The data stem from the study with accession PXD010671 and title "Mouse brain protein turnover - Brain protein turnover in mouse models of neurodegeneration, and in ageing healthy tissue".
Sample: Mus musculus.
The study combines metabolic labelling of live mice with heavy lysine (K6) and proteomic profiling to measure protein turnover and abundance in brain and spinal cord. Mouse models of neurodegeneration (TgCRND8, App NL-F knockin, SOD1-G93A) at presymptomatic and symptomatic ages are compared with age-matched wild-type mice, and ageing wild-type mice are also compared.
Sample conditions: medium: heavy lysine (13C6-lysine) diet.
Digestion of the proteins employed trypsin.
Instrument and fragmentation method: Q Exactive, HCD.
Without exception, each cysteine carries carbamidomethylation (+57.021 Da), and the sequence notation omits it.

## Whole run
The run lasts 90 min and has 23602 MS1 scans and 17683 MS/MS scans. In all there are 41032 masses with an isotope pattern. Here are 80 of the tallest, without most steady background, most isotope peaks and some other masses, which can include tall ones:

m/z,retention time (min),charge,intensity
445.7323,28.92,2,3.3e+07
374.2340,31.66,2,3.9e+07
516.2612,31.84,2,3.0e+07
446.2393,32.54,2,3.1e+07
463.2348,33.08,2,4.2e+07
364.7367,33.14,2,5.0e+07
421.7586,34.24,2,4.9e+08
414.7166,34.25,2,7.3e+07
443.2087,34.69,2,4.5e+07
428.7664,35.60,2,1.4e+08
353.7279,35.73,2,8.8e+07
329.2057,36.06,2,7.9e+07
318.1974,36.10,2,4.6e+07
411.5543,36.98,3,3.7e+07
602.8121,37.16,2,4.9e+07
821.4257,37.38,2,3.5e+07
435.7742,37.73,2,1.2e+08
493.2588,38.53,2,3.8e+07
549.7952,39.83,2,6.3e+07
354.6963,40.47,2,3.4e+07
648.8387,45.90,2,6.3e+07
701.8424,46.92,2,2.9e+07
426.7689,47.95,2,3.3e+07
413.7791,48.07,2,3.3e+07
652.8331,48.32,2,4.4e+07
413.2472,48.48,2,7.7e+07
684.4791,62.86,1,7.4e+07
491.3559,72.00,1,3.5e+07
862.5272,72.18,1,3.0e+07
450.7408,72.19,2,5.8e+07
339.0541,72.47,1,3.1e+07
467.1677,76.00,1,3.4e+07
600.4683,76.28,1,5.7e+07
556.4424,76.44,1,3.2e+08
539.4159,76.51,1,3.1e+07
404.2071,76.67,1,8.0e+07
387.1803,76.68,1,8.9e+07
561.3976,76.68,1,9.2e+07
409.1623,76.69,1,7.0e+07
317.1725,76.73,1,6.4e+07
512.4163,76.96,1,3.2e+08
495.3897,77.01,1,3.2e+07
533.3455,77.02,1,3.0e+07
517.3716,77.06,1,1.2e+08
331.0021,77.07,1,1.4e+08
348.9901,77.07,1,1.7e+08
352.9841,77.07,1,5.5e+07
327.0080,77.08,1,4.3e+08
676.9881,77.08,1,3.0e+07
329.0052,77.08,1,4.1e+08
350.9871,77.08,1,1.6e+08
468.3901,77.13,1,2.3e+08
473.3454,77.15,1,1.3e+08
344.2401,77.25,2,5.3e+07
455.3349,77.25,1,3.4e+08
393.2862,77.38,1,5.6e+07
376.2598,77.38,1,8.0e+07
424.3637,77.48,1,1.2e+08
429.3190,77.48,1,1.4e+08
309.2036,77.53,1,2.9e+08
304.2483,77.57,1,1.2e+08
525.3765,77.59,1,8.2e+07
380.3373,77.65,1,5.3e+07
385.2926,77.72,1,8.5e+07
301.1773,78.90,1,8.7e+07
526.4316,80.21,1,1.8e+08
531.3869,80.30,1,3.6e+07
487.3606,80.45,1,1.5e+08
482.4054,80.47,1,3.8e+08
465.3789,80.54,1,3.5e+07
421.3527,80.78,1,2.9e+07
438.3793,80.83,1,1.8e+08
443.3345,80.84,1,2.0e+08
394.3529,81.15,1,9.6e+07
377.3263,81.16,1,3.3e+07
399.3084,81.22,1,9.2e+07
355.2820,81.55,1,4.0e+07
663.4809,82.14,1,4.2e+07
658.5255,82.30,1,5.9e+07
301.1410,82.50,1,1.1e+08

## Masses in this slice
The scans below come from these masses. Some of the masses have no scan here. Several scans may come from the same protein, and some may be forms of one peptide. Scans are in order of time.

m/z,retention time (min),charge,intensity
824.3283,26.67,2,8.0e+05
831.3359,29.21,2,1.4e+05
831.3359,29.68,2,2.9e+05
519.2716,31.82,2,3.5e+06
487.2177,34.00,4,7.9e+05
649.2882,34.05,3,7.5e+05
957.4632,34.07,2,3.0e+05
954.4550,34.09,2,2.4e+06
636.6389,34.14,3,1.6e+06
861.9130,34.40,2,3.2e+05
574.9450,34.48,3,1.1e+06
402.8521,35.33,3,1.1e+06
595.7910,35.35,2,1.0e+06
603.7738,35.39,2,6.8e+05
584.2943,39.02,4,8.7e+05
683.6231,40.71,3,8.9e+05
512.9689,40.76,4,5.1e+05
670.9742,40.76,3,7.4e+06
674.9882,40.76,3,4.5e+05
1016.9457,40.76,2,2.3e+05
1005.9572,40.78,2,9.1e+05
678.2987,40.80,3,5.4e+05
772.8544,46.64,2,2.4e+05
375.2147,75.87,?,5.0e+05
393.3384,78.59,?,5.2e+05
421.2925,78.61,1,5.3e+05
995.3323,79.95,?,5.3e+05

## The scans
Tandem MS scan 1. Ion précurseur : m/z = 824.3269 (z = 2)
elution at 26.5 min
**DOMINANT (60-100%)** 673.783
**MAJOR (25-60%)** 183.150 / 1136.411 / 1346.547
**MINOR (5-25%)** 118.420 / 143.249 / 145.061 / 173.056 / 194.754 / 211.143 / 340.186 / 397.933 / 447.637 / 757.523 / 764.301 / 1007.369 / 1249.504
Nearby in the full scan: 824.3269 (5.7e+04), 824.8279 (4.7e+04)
Sequence: DGEPIENEEEDDEK [probable, 90%]
Source protein: Neural cell adhesion molecule 1 (Ncam1, P13595)
Annotation: y6 at 764.30 | y8 at 1007.37 | y9 at 1136.41 | y10 at 1249.50 | y11 at 1346.55 | y11(2+) at 673.78 | b2 at 173.06 | a2 at 145.06 | int(PI-CO) at 183.15 | int(PI) at 211.14 | int(EPI) at 340.19

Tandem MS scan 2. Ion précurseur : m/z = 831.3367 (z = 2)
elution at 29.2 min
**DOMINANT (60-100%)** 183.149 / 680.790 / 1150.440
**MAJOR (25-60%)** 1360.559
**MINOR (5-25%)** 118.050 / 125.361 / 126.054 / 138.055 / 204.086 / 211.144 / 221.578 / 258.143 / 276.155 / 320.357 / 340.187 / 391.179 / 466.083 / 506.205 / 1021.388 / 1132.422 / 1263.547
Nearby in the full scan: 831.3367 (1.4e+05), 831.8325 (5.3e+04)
Sequence: DGEPIENE[+14.0157]EEDDEK [unlikely, 30%]; or DGEPIENEEE[+14.0157]DDEK [unlikely, 30%]; or DGEPIENEE[+14.0157]EDDEK [unlikely, 30%]
Source protein: Neural cell adhesion molecule 1 (Ncam1, P13595)
Annotation (top candidate): y2 at 276.16 | y3 at 391.18 | y4 at 506.21 | y8 at 1021.39 | y9 at 1150.44 | y11 at 1360.56 | y11(2+) at 680.79 | y2-H2O at 258.14 | y9-H2O at 1132.42 | int(PI-CO) at 183.15 | int(PI) at 211.14 | int(EPI) at 340.19

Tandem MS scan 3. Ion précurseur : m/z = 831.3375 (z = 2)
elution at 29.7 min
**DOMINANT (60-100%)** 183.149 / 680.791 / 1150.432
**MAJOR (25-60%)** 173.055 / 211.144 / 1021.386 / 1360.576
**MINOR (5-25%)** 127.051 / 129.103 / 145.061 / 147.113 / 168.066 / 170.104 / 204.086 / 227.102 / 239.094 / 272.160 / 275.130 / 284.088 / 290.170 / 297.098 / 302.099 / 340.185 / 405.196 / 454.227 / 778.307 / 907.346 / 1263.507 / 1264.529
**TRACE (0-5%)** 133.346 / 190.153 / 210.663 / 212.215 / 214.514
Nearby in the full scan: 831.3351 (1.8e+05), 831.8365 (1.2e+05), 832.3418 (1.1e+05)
Relative to scan 1, the neutral mass is about 14.02 Da heavier. Shared peaks include that scan's b2. Shifted by that mass: that scan's y6 to 778.31, y8 to 1021.39, y9 to 1150.43, y10 to 1263.51, y11 to 1360.58.
Sequence: DGEPIENEEEDDE[+14.0157]K [probable, 90%]
Source protein: Neural cell adhesion molecule 1 (Ncam1, P13595)
Annotation: y1 at 147.11 | y2 at 290.17 | y3 at 405.20 | y6 at 778.31 | y7 at 907.35 | y8 at 1021.39 | y9 at 1150.43 | y10 at 1263.51 | y11 at 1360.58 | y11(2+) at 680.79 | b2 at 173.06 | b3 at 302.10 | y1-H2O at 129.10 | y2-H2O at 272.16 | b3-H2O at 284.09 | a2 at 145.06 | int(PI-CO) at 183.15 | int(PI) at 211.14 | int(EP) at 227.10 | int(EPI) at 340.19 | int(PIEN) at 454.23

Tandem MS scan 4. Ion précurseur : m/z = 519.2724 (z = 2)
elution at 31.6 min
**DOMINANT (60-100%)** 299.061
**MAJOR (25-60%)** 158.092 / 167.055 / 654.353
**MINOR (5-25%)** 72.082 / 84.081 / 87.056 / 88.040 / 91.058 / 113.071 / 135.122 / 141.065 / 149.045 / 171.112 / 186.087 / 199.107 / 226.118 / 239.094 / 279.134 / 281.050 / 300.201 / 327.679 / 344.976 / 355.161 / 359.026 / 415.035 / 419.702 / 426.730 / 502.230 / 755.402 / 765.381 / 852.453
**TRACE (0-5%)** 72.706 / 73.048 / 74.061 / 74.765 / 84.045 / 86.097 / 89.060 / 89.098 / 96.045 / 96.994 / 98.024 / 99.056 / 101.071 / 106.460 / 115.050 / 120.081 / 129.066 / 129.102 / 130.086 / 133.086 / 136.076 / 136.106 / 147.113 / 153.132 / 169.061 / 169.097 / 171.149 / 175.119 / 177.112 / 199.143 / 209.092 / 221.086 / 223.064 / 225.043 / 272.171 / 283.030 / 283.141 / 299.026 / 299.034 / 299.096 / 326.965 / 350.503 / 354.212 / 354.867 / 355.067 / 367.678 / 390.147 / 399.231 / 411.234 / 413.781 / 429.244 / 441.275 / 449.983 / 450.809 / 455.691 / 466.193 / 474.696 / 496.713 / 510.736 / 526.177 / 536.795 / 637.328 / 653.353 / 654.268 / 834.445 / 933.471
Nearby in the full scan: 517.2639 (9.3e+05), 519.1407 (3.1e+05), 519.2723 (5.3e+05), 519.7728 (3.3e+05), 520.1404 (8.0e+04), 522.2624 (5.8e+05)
Sequence: NAPTPQEFK[+6.0201] [confident, 99%]
Source protein: Neural cell adhesion molecule 1 (Ncam1, P13595)
Annotation: y1 at 153.13 | y2 at 300.20 | y3 at 429.24 | y5 at 654.35 | y5(2+) at 327.68 | y6 at 755.40 | y7 at 852.45 | y7(2+) at 426.73 | b2 at 186.09 | b3 at 283.14 | y1-H2O at 135.12 | y1-NH3 at 136.11 | y3-H2O at 411.23 | y5-NH3 at 637.33 | y7-H2O at 834.45 | b2-NH3 at 169.06 | a1 at 87.06 | a2 at 158.09 | int(PQE) at 355.16 | int(PQEF) at 502.23 | imm. T at 74.06 | imm. E-H2O at 84.05 | imm. Q at 101.07 | imm. F at 120.08

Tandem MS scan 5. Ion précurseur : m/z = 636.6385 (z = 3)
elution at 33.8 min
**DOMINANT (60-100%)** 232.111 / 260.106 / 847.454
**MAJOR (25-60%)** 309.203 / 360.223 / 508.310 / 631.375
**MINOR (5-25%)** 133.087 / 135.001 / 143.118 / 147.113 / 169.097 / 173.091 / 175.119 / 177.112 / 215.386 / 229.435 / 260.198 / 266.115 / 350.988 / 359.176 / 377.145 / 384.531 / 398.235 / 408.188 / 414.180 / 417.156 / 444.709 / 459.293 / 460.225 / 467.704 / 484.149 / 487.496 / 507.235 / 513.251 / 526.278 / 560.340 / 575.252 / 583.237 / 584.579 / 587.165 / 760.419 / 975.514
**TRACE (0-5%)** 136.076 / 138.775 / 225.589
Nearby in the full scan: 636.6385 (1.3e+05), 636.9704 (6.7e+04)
Sequence: CVVTAEDGTQSEATVNVK [confident, 99%]
Source protein: Neural cell adhesion molecule 1 (Ncam1, P13595)
Annotation: y1 at 147.11 | y3 at 360.22 | y4 at 459.29 | y5 at 560.34 | y6 at 631.38 | y7 at 760.42 | y8 at 847.45 | y9 at 975.51 | b2 at 260.11 | b3 at 359.18 | b4 at 460.23 | b5-H2O at 513.25 | a2 at 232.11 | int(TA) at 173.09

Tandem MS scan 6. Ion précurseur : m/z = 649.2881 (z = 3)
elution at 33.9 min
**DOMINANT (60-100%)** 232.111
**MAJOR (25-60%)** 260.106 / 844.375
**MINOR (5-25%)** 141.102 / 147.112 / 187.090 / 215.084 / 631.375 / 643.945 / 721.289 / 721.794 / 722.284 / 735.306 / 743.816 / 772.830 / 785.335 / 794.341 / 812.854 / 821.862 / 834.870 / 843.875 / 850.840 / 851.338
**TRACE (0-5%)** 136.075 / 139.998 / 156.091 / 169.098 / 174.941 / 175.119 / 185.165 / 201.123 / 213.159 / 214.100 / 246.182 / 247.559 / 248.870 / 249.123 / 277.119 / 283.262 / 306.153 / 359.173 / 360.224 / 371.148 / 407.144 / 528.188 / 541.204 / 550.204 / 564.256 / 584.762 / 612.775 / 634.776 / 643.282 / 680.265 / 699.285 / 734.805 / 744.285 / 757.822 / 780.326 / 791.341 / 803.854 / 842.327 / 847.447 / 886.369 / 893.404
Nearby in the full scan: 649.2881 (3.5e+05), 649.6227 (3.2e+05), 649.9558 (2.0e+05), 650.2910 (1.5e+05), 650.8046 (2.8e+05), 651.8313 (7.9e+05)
Compared with scan 5, this peptide measures about 37.95 Da heavier. Recurring here: scan 5's b2, b3, y1, y3, y6 and y8.
Sequence: CVVTAEDGTQSEATVNVK plus a calcium ion in place of two protons (+37.947 Da), site not determined [probable, 90%]
Source protein: Neural cell adhesion molecule 1 (Ncam1, P13595)
Annotation: y1 at 147.11 | y2 at 246.18 | y3 at 360.22 | y6 at 631.38 | y8 at 847.45 | y14(2+) at 743.82 | y15(2+) at 794.34 | y16(2+) at 843.88 | y17(2+) at 893.40 | b2 at 260.11 | b3 at 359.17 | y13-H2O(2+) at 699.29 | y14-H2O(2+) at 734.81 | y14-NH3(2+) at 735.31 | y15-H2O(2+) at 785.34 | y16-H2O(2+) at 834.87 | a2 at 232.11 | parent-H2O(3+) at 643.28 | int(VT) at 201.12 | y16(2+) 13C at 844.38

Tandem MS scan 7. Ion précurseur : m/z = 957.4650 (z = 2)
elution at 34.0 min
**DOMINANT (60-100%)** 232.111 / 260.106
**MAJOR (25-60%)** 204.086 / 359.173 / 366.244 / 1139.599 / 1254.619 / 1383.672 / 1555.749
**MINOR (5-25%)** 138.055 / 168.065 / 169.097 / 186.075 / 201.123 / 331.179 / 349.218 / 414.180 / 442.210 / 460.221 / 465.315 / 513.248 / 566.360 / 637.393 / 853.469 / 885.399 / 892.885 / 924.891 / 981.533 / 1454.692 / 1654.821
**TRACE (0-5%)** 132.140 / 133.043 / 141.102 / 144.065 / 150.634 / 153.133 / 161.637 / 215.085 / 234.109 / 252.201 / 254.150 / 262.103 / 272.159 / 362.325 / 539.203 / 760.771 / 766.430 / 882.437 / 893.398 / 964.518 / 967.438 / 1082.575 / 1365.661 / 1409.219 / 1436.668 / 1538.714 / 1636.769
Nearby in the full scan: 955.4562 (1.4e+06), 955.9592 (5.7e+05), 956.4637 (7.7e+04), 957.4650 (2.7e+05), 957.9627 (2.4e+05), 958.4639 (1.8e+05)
Compared with scan 5, this peptide measures about 6.02 Da heavier. The peaks in common include that scan's b2, b3 and b4. Moved by the same mass: scan 5's y1 to 153.13, y3 to 366.24, y4 to 465.32, y5 to 566.36, y6 to 637.39.
Sequence: CVVTAEDGTQSEATVNVK[+6.0201] [confident, 99%]
Source protein: Neural cell adhesion molecule 1 (Ncam1, P13595)
Annotation: y1 at 153.13 | y2 at 252.20 | y3 at 366.24 | y4 at 465.32 | y5 at 566.36 | y6 at 637.39 | y7 at 766.43 | y8 at 853.47 | y9 at 981.53 | y10 at 1082.58 | y11 at 1139.60 | y12 at 1254.62 | y13 at 1383.67 | y14 at 1454.69 | y15 at 1555.75 | y16 at 1654.82 | b2 at 260.11 | b3 at 359.17 | b4 at 460.22 | y3-NH3 at 349.22 | y13-H2O at 1365.66 | y15-NH3 at 1538.71 | b4-H2O at 442.21 | b5-H2O at 513.25 | a1 at 133.04 | a2 at 232.11 | a3 at 331.18 | int(VT) at 201.12 | int(VTA-H2O) at 254.15 | int(VTA) at 272.16

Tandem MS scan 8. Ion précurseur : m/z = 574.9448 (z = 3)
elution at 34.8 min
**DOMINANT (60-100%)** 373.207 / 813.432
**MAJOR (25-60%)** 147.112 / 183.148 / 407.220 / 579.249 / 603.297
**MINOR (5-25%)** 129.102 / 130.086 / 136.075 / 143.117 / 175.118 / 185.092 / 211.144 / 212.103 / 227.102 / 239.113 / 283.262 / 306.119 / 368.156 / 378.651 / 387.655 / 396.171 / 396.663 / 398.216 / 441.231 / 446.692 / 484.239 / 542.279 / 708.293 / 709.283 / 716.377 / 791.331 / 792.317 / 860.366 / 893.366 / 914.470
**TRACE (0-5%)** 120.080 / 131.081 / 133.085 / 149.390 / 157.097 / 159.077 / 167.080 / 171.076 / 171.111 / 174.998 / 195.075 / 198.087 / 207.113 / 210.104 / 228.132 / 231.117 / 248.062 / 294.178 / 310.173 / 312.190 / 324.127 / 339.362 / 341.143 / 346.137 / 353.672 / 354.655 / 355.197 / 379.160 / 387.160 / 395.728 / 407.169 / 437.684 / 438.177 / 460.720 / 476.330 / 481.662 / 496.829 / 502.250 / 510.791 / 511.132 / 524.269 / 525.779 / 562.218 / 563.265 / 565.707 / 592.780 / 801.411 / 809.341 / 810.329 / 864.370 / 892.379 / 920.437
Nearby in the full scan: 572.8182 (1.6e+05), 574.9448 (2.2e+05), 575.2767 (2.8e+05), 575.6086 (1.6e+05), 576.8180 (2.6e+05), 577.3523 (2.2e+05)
Sequence: HTEPNETTPLTEPEK [confident, 99%]
Source protein: a variant or close relative of Neural cell adhesion molecule 1 (Ncam1, P13595)
Annotation: y1 at 147.11 | y3 at 373.21 | y4 at 502.25 | y5 at 603.30 | y6 at 716.38 | y7 at 813.43 | y7(2+) at 407.22 | b2 at 239.11 | b3 at 368.16 | b5 at 579.25 | b6 at 708.29 | b7 at 809.34 | y1-H2O at 129.10 | y1-NH3 at 130.09 | y3-H2O at 355.20 | y4-H2O at 484.24 | y7-H2O(2+) at 398.22 | b5-NH3 at 562.22 | b6-NH3(2+) at 346.14 | b7-H2O at 791.33 | b7-NH3 at 792.32 | b7-H2O(2+) at 396.17 | b7-NH3(2+) at 396.66 | b8-H2O at 892.38 | b8-NH3 at 893.37 | b8-H2O(2+) at 446.69 | int(PL-CO) at 183.15 | int(PL) at 211.14 | int(PN) at 212.10 | int(EP) at 227.10 | int(TPL-H2O) at 294.18 | int(TPL) at 312.19 | int(EPN) at 341.14 | int(PLTE) at 441.23

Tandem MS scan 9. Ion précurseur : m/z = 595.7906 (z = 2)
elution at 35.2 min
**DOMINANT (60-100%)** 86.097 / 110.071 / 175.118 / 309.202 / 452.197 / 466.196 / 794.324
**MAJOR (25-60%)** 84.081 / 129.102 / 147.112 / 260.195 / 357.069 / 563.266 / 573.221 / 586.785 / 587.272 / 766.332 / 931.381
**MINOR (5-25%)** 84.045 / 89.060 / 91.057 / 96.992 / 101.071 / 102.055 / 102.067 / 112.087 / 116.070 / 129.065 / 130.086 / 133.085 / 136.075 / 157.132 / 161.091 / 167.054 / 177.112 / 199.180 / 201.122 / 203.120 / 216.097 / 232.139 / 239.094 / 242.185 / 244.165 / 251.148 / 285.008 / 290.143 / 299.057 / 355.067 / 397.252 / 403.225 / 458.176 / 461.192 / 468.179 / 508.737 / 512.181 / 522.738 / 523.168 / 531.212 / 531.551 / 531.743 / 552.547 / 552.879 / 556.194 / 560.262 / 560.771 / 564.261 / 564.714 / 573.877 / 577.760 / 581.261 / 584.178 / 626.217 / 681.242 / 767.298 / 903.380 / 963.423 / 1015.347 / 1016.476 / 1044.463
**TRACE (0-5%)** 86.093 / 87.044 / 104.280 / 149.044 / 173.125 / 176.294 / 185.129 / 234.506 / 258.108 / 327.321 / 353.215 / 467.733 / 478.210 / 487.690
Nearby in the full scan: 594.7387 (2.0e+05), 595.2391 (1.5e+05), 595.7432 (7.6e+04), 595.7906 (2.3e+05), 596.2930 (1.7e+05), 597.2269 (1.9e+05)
Sequence: AGEQDASIHLK plus a sodium ion in place of a proton (+21.982 Da), site not determined [probable, 90%]
Source protein: Neural cell adhesion molecule 1 (Ncam1, P13595)
Annotation: y1 at 147.11 | y2 at 260.20 | y3 at 397.25 | y10(2+) at 560.26 | b2 at 129.07 | b3 at 258.11 | b5 at 523.17 | b7 at 681.24 | b8 at 794.32 | b9 at 931.38 | b9(2+) at 466.20 | b10 at 1044.46 | b10(2+) at 522.74 | y1-H2O at 129.10 | y1-NH3 at 130.09 | y2-H2O at 242.19 | a2 at 101.07 | a8 at 766.33 | a10 at 1016.48 | parent-H2O(2+) at 586.79 | parent-NH3(2+) at 587.27 | imm. E-H2O at 84.05 | imm. K-NH3 at 84.08 | imm. L/I at 86.10 | imm. E at 102.06 | imm. H at 110.07

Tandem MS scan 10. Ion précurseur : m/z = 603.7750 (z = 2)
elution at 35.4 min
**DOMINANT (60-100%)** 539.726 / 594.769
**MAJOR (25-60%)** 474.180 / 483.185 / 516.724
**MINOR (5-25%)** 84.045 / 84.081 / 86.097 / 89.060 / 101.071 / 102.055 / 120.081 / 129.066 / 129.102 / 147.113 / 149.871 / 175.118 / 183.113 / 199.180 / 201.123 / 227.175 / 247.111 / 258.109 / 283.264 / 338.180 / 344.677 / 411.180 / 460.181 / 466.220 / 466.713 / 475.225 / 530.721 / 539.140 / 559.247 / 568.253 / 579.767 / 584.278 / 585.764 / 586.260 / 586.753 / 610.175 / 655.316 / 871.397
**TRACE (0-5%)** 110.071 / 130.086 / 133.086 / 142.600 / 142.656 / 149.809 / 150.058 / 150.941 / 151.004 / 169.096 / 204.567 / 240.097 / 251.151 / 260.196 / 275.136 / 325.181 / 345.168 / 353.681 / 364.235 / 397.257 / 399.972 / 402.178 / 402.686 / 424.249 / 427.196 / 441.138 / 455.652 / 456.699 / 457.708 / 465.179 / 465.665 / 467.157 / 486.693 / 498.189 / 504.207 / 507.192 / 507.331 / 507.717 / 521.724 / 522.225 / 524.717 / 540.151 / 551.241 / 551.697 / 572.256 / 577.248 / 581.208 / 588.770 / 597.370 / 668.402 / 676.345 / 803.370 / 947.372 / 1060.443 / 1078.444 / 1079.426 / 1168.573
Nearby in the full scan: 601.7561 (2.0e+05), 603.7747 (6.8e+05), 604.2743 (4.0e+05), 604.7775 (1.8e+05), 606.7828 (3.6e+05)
Against scan 9, this peptide measures about 15.97 Da heavier. Shared peaks include that scan's b2, b3, y1, y2 and y3. Shifted by that mass, divided by the ion's charge: that scan's b5 to 539.14, b9 to 947.37, b9(2+) to 474.18, b10 to 1060.44, b10(2+) to 530.72.
Sequence: AGEQDASIHLK + a calcium ion in place of two protons (+37.947 Da) (site open) [probable, 90%]
Source protein: Neural cell adhesion molecule 1 (Ncam1, P13595)
Annotation: y1 at 147.11 | y2 at 260.20 | y3 at 397.26 | y5 at 597.37 | y6 at 668.40 | y8(2+) at 475.23 | y10(2+) at 568.25 | b2 at 129.07 | b3 at 258.11 | b5 at 539.14 | b6 at 610.18 | b9 at 947.37 | b9(2+) at 474.18 | b10 at 1060.44 | b10(2+) at 530.72 | y1-H2O at 129.10 | y1-NH3 at 130.09 | y7-H2O at 803.37 | y7-NH3(2+) at 402.69 | y8-H2O(2+) at 466.22 | y8-NH3(2+) at 466.71 | y10-H2O(2+) at 559.25 | b3-H2O at 240.10 | b9-H2O(2+) at 465.18 | b9-NH3(2+) at 465.67 | b10-H2O(2+) at 521.72 | a2 at 101.07 | parent-H2O(2+) at 594.77 | int(SIH) at 338.18 | int(IHL) at 364.24 | imm. E-H2O at 84.05 | imm. K-NH3 at 84.08 | imm. L/I at 86.10 | imm. E at 102.06 | imm. H at 110.07 | b10-H2O(2+) 13C at 522.23

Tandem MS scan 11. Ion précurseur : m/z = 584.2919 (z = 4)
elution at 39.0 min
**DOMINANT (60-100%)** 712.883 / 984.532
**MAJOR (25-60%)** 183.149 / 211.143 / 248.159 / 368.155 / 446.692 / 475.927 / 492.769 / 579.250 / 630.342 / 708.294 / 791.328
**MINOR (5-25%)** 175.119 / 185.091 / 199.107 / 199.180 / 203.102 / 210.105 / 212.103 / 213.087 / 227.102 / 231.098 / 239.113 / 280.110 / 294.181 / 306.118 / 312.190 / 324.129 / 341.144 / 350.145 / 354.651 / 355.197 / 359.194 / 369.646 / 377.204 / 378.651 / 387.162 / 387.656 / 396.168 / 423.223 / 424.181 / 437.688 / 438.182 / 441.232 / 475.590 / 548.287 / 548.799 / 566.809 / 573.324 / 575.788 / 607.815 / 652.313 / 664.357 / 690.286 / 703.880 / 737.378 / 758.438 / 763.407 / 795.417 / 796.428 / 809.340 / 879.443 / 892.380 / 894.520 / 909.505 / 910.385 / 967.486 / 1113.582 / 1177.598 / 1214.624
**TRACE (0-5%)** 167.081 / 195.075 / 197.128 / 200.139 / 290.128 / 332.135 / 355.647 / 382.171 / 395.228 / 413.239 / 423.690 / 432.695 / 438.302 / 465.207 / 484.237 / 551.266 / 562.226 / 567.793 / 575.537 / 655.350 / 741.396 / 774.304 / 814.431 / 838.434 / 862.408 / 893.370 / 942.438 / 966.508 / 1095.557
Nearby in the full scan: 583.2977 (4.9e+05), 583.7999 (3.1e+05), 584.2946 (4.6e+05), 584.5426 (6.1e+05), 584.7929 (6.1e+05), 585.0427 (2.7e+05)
Relative to scan 8, this peptide measures about 611.33 Da heavier. Recurring here: scan 8's b2, b3, b5, b6 and b7. Shifted by that mass, divided by the ion's charge: scan 8's y1 to 758.44 (y7 here), y3 to 984.53 (y9 here), y4 to 1113.58 (y10 here), y5 to 1214.62 (y11 here), y7(2+) to 712.88 (y13(2+) here).
Sequence: HTEPNETTPLTEPEKGPVETK [confident, 99%]
Source protein: a variant or close relative of Neural cell adhesion molecule 1 (Ncam1, P13595)
Annotation: y2 at 248.16 | y3 at 377.20 | y5 at 573.32 | y6 at 630.34 | y7 at 758.44 | y9 at 984.53 | y9(2+) at 492.77 | y10 at 1113.58 | y11 at 1214.62 | y11(2+) at 607.82 | y12(2+) at 664.36 | y13(2+) at 712.88 | y13(3+) at 475.59 | y14(2+) at 763.41 | b2 at 239.11 | b3 at 368.16 | b4 at 465.21 | b5 at 579.25 | b5(2+) at 290.13 | b6 at 708.29 | b6(2+) at 354.65 | b7 at 809.34 | b8 at 910.39 | y3-H2O at 359.19 | y10-H2O at 1095.56 | y10-H2O(2+) at 548.29 | y12-H2O(2+) at 655.35 | y13-H2O(2+) at 703.88 | b3-H2O at 350.15 | b5-NH3 at 562.23 | b6-H2O at 690.29 | b7-H2O at 791.33 | b7-H2O(2+) at 396.17 | b8-H2O at 892.38 | b8-H2O(2+) at 446.69 | int(PL-CO) at 183.15 | int(TT-H2O) at 185.09 | int(PV) at 197.13 | int(TP) at 199.11 | int(TT) at 203.10 | int(PL) at 211.14 | int(PN) at 212.10 | int(TE-H2O) at 213.09 | int(EP) at 227.10 | int(TE) at 231.10 | int(TPL-H2O) at 294.18 | int(TPL) at 312.19 | int(EPN) at 341.14 | int(PEK) at 355.20 | int(TTPL) at 413.24 | int(PLTE) at 441.23 | int(EPEK) at 484.24 | y13(3+) 13C at 475.93

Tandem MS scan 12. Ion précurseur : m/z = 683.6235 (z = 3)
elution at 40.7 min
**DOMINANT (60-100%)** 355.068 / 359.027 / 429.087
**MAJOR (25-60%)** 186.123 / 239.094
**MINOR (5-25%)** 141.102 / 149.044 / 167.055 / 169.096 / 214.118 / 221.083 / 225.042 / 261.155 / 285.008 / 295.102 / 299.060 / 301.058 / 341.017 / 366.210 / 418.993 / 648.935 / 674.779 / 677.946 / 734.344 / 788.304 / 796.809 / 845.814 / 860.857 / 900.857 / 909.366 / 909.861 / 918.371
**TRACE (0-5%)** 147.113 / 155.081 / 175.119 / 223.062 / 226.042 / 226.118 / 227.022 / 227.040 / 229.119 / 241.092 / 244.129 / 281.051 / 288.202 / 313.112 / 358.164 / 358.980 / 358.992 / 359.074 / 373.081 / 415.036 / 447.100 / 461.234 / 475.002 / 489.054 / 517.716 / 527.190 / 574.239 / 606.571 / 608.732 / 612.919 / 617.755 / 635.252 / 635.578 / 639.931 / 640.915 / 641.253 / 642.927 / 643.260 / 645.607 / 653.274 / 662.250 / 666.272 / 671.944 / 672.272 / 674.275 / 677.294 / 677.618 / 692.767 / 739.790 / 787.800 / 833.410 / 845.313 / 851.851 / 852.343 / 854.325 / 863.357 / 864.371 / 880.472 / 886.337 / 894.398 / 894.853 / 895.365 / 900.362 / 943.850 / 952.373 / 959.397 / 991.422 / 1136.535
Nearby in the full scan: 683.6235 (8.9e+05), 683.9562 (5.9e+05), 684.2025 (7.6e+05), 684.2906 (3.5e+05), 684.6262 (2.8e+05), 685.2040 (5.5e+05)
Sequence: NVDKNDEAEYVCIAENK and a calcium ion in place of two protons (+37.947 Da), position not fixed by the fragments [probable, 90%]
Source protein: Neural cell adhesion molecule 1 (Ncam1, P13595)
Annotation: y1 at 147.11 | y2 at 261.16 | y4 at 461.23 | y6 at 734.34 | y7 at 833.41 | y10(2+) at 617.76 | y12(2+) at 739.79 | y13(2+) at 796.81 | y14(2+) at 860.86 | y14(3+) at 574.24 | y15(2+) at 918.37 | y16(3+) at 645.61 | b2 at 214.12 | b9(2+) at 527.19 | b15(2+) at 894.85 | y2-NH3 at 244.13 | y13-H2O(2+) at 787.80 | y13-NH3(2+) at 788.30 | y14-H2O(2+) at 851.85 | y14-NH3(2+) at 852.34 | y15-H2O(2+) at 909.37 | y15-NH3(2+) at 909.86 | y16-NH3(2+) at 959.40 | b15-NH3(2+) at 886.34 | a2 at 186.12 | parent-H2O(3+) at 677.62 | parent-NH3(3+) at 677.95

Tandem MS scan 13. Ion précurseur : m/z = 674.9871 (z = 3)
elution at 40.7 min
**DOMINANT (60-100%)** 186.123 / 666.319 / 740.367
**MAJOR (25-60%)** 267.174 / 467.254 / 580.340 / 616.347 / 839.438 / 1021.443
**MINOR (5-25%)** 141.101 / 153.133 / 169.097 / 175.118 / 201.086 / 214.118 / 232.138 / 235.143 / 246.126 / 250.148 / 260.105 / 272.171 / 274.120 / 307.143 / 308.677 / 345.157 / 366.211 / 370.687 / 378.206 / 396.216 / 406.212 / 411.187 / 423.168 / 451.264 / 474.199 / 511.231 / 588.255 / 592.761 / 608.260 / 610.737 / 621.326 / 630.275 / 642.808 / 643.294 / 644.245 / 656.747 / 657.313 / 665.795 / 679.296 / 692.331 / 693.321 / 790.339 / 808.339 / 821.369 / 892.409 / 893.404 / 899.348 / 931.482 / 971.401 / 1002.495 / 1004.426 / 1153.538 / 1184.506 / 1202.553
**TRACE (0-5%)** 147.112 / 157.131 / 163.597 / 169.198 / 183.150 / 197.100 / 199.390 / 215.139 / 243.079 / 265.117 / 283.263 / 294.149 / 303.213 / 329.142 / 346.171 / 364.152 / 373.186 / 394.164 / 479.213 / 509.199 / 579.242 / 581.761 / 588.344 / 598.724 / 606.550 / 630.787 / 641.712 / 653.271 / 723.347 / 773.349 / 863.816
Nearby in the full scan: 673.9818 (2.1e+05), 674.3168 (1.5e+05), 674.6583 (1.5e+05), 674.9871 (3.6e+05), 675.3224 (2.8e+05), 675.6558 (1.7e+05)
Sequence: NVDK[+6.0201]NDEAEYVCIAENK[+6.0201] [confident, 99%]
Source protein: Neural cell adhesion molecule 1 (Ncam1, P13595)
Annotation: y1 at 153.13 | y2 at 267.17 | y3 at 396.22 | y4 at 467.25 | y5 at 580.34 | y6 at 740.37 | y6(2+) at 370.69 | y7 at 839.44 | y8 at 1002.50 | y11(2+) at 666.32 | b2 at 214.12 | b3 at 329.14 | b4(2+) at 232.14 | b6 at 692.33 | b7 at 821.37 | b7(2+) at 411.19 | b8 at 892.41 | b9 at 1021.44 | b9(2+) at 511.23 | b10 at 1184.51 | b10(2+) at 592.76 | y2-NH3 at 250.15 | y3-H2O at 378.21 | y6-NH3 at 723.35 | y11-H2O(2+) at 657.31 | b9-NH3 at 1004.43 | a2 at 186.12 | int(EA) at 201.09 | int(CI-CO) at 246.13 | int(VC) at 260.11 | int(CI) at 274.12 | int(CIA) at 345.16 | int(AEY) at 364.15 | int(YVC) at 423.17 | int(CIAE) at 474.20

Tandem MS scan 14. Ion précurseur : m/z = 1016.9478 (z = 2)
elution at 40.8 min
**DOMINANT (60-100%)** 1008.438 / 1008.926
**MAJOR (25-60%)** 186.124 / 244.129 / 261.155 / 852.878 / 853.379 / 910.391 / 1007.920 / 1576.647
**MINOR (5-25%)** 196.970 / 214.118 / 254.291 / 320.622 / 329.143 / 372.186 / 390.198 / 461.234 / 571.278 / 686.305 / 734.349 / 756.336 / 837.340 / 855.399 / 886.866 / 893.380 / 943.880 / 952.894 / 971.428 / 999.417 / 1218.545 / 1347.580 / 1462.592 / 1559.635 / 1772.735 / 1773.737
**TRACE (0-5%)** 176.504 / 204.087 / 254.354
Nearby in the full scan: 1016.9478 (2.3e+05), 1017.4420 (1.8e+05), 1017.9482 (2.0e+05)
Relative to scan 12, this peptide measures about 15.97 Da lighter. Recurring here: that scan's b2, y2, y4 and y6. Shifted by that mass, divided by the ion's charge: scan 12's b15(2+) to 886.87, y14(2+) to 852.88, y15(2+) to 910.39.
Sequence: NVDKNDEAEYVCIAENK plus a sodium ion in place of a proton (+21.982 Da), site not determined [probable, 90%]
Source protein: Neural cell adhesion molecule 1 (Ncam1, P13595)
Annotation: y2 at 261.16 | y3 at 390.20 | y4 at 461.23 | y6 at 734.35 | y10 at 1218.55 | y11 at 1347.58 | y12 at 1462.59 | y13 at 1576.65 | y14(2+) at 852.88 | y15(2+) at 910.39 | b2 at 214.12 | b3 at 329.14 | b5 at 571.28 | b6 at 686.31 | b15 at 1772.74 | b15(2+) at 886.87 | b16(2+) at 943.88 | y2-NH3 at 244.13 | y3-H2O at 372.19 | y13-NH3 at 1559.64 | a2 at 186.12 | parent-NH3(2+) at 1008.44 | y14(2+) 13C at 853.38 | b15 13C at 1773.74

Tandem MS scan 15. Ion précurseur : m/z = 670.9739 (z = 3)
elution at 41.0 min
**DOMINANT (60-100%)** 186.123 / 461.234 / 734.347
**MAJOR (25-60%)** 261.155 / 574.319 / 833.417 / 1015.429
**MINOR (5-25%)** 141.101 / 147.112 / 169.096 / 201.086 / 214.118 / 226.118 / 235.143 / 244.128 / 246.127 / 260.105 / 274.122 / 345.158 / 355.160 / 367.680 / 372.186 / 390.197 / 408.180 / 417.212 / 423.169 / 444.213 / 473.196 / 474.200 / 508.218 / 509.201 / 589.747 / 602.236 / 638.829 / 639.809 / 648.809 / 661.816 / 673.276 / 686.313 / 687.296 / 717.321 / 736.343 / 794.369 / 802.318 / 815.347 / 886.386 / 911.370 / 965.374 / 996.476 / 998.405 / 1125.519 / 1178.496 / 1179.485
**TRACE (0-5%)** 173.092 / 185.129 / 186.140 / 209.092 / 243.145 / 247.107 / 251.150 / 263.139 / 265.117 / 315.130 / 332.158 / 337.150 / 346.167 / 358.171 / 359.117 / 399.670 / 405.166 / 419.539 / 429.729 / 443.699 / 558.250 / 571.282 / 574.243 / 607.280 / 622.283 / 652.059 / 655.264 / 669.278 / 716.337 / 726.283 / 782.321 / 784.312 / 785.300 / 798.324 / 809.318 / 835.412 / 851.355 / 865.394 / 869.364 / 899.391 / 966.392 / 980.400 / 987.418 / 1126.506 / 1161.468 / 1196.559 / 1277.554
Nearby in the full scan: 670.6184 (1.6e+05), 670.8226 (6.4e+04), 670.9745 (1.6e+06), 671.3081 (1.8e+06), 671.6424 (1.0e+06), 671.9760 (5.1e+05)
Relative to scan 14, the neutral mass is about 21.98 Da lighter. The peaks in common include scan 14's b2, b5, b6, y2, y3, y4 and y6. Moved by the same mass, divided by the ion's charge: scan 14's y10 to 1196.56, y15(2+) to 899.39.
Sequence: NVDKNDEAEYVCIAENK [confident, 99%]
Source protein: Neural cell adhesion molecule 1 (Ncam1, P13595)
Annotation: y1 at 147.11 | y2 at 261.16 | y3 at 390.20 | y4 at 461.23 | y5 at 574.32 | y6 at 734.35 | y6(2+) at 367.68 | y7 at 833.42 | y7(2+) at 417.21 | y8 at 996.48 | y9 at 1125.52 | y10 at 1196.56 | y15(2+) at 899.39 | b2 at 214.12 | b5 at 571.28 | b6 at 686.31 | b7 at 815.35 | b7(2+) at 408.18 | b8 at 886.39 | b8(2+) at 443.70 | b9 at 1015.43 | b9(2+) at 508.22 | b10 at 1178.50 | b10(2+) at 589.75 | b11 at 1277.55 | y2-H2O at 243.15 | y2-NH3 at 244.13 | y3-H2O at 372.19 | y6-H2O at 716.34 | y6-NH3 at 717.32 | b6-NH3 at 669.28 | b7-NH3 at 798.32 | b7-NH3(2+) at 399.67 | b8-NH3 at 869.36 | b9-NH3 at 998.41 | b10-NH3 at 1161.47 | a2 at 186.12 | int(EA-CO) at 173.09 | int(IA) at 185.13 | int(EA) at 201.09 | int(YV-CO) at 235.14 | int(CI-CO) at 246.13 | int(VC) at 260.11 | int(YV) at 263.14 | int(CI) at 274.12 | int(AEN) at 315.13 | int(CIA) at 345.16 | int(DKN) at 358.17 | int(NDE) at 359.12 | int(YVC) at 423.17 | int(DKND) at 473.20 | int(CIAE) at 474.20

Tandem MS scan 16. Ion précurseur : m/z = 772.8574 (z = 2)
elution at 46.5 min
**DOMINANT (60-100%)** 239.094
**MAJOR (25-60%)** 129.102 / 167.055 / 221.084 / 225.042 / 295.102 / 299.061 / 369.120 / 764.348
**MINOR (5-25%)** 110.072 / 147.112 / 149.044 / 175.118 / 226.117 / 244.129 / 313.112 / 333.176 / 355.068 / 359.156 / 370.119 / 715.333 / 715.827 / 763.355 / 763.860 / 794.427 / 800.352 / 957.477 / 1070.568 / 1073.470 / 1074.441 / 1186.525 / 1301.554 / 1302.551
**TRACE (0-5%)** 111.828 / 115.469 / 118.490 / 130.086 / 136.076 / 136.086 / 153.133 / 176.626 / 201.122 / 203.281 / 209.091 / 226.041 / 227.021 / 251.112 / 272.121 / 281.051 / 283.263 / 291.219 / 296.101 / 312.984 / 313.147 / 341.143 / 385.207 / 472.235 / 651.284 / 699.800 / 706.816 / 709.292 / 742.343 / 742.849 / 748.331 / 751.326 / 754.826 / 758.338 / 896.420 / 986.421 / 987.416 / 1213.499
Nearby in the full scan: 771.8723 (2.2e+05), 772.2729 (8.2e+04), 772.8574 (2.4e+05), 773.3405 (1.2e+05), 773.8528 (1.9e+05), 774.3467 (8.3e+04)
Sequence: DKDISWFSPNGEK and a sodium ion in place of a proton (+21.982 Da), position not fixed by the fragments [probable, 90%]
Source protein: Neural cell adhesion molecule 1 (Ncam1, P13595)
Annotation: y1 at 147.11 | y7 at 800.35 | y8 at 986.42 | y9 at 1073.47 | y11 at 1301.55 | y11(2+) at 651.28 | y12(2+) at 715.33 | b2 at 244.13 | b3 at 359.16 | b4 at 472.24 | b12(2+) at 699.80 | y1-H2O at 129.10 | y1-NH3 at 130.09 | y12-NH3(2+) at 706.82 | b2-H2O at 226.12 | b3-H2O at 341.14 | parent-H2O(2+) at 763.86 | parent-NH3(2+) at 764.35 | y8 13C at 987.42 | y11 13C at 1302.55

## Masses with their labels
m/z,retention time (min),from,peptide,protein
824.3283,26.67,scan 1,DGEPIENEEEDDEK,Ncam1
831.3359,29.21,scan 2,DGEPIENE[+14.0157]EEDDEK (site uncertain),Ncam1
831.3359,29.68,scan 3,DGEPIENEEEDDE[+14.0157]K,Ncam1
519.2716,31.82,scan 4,NAPTPQEFK[+6.0201],Ncam1
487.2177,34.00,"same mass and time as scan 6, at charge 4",CVVTAEDGTQSEATVNVK + a calcium ion in place of two protons (+37.947 Da) (site open),Ncam1
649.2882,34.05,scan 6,"CVVTAEDGTQSEATVNVK plus a calcium ion in place of two protons (+37.947 Da), site not determined",Ncam1
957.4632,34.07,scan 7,CVVTAEDGTQSEATVNVK[+6.0201],Ncam1
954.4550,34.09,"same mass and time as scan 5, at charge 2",CVVTAEDGTQSEATVNVK,Ncam1
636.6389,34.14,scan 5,CVVTAEDGTQSEATVNVK,Ncam1
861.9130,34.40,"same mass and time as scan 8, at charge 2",HTEPNETTPLTEPEK,a variant or close relative of Ncam1
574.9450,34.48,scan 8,HTEPNETTPLTEPEK,a variant or close relative of Ncam1
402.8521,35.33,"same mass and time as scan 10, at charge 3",AGEQDASIHLK with a calcium ion in place of two protons (+37.947 Da) (unlocalised),Ncam1
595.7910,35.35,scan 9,"AGEQDASIHLK and a sodium ion in place of a proton (+21.982 Da), position not fixed by the fragments",Ncam1
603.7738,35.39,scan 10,"AGEQDASIHLK plus a calcium ion in place of two protons (+37.947 Da), site not determined",Ncam1
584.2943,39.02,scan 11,HTEPNETTPLTEPEKGPVETK,a variant or close relative of Ncam1
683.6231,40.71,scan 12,"NVDKNDEAEYVCIAENK, carrying a calcium ion in place of two protons (+37.947 Da) at an undetermined site",Ncam1
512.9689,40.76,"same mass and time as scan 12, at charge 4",NVDKNDEAEYVCIAENK with a calcium ion in place of two protons (+37.947 Da); the site is not settled,Ncam1
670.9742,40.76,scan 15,NVDKNDEAEYVCIAENK,Ncam1
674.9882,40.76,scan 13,NVDK[+6.0201]NDEAEYVCIAENK[+6.0201],Ncam1
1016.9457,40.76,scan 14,"NVDKNDEAEYVCIAENK, carrying a sodium ion in place of a proton (+21.982 Da) at an undetermined site",Ncam1
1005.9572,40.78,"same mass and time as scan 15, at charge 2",NVDKNDEAEYVCIAENK,Ncam1
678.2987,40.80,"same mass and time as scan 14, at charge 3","NVDKNDEAEYVCIAENK and a sodium ion in place of a proton (+21.982 Da), position not fixed by the fragments",Ncam1
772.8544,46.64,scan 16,"DKDISWFSPNGEK, carrying a sodium ion in place of a proton (+21.982 Da) at an undetermined site",Ncam1
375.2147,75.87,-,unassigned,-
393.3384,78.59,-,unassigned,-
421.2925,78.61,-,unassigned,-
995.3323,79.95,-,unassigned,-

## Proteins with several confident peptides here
- Scans 1, 2, 3, 4, 5, 6, 7, 8, 9, 10, 11, 12, 13, 14, 15 and 16: 8 peptides of Neural cell adhesion molecule 1 (Ncam1, P13595) or of its close relatives.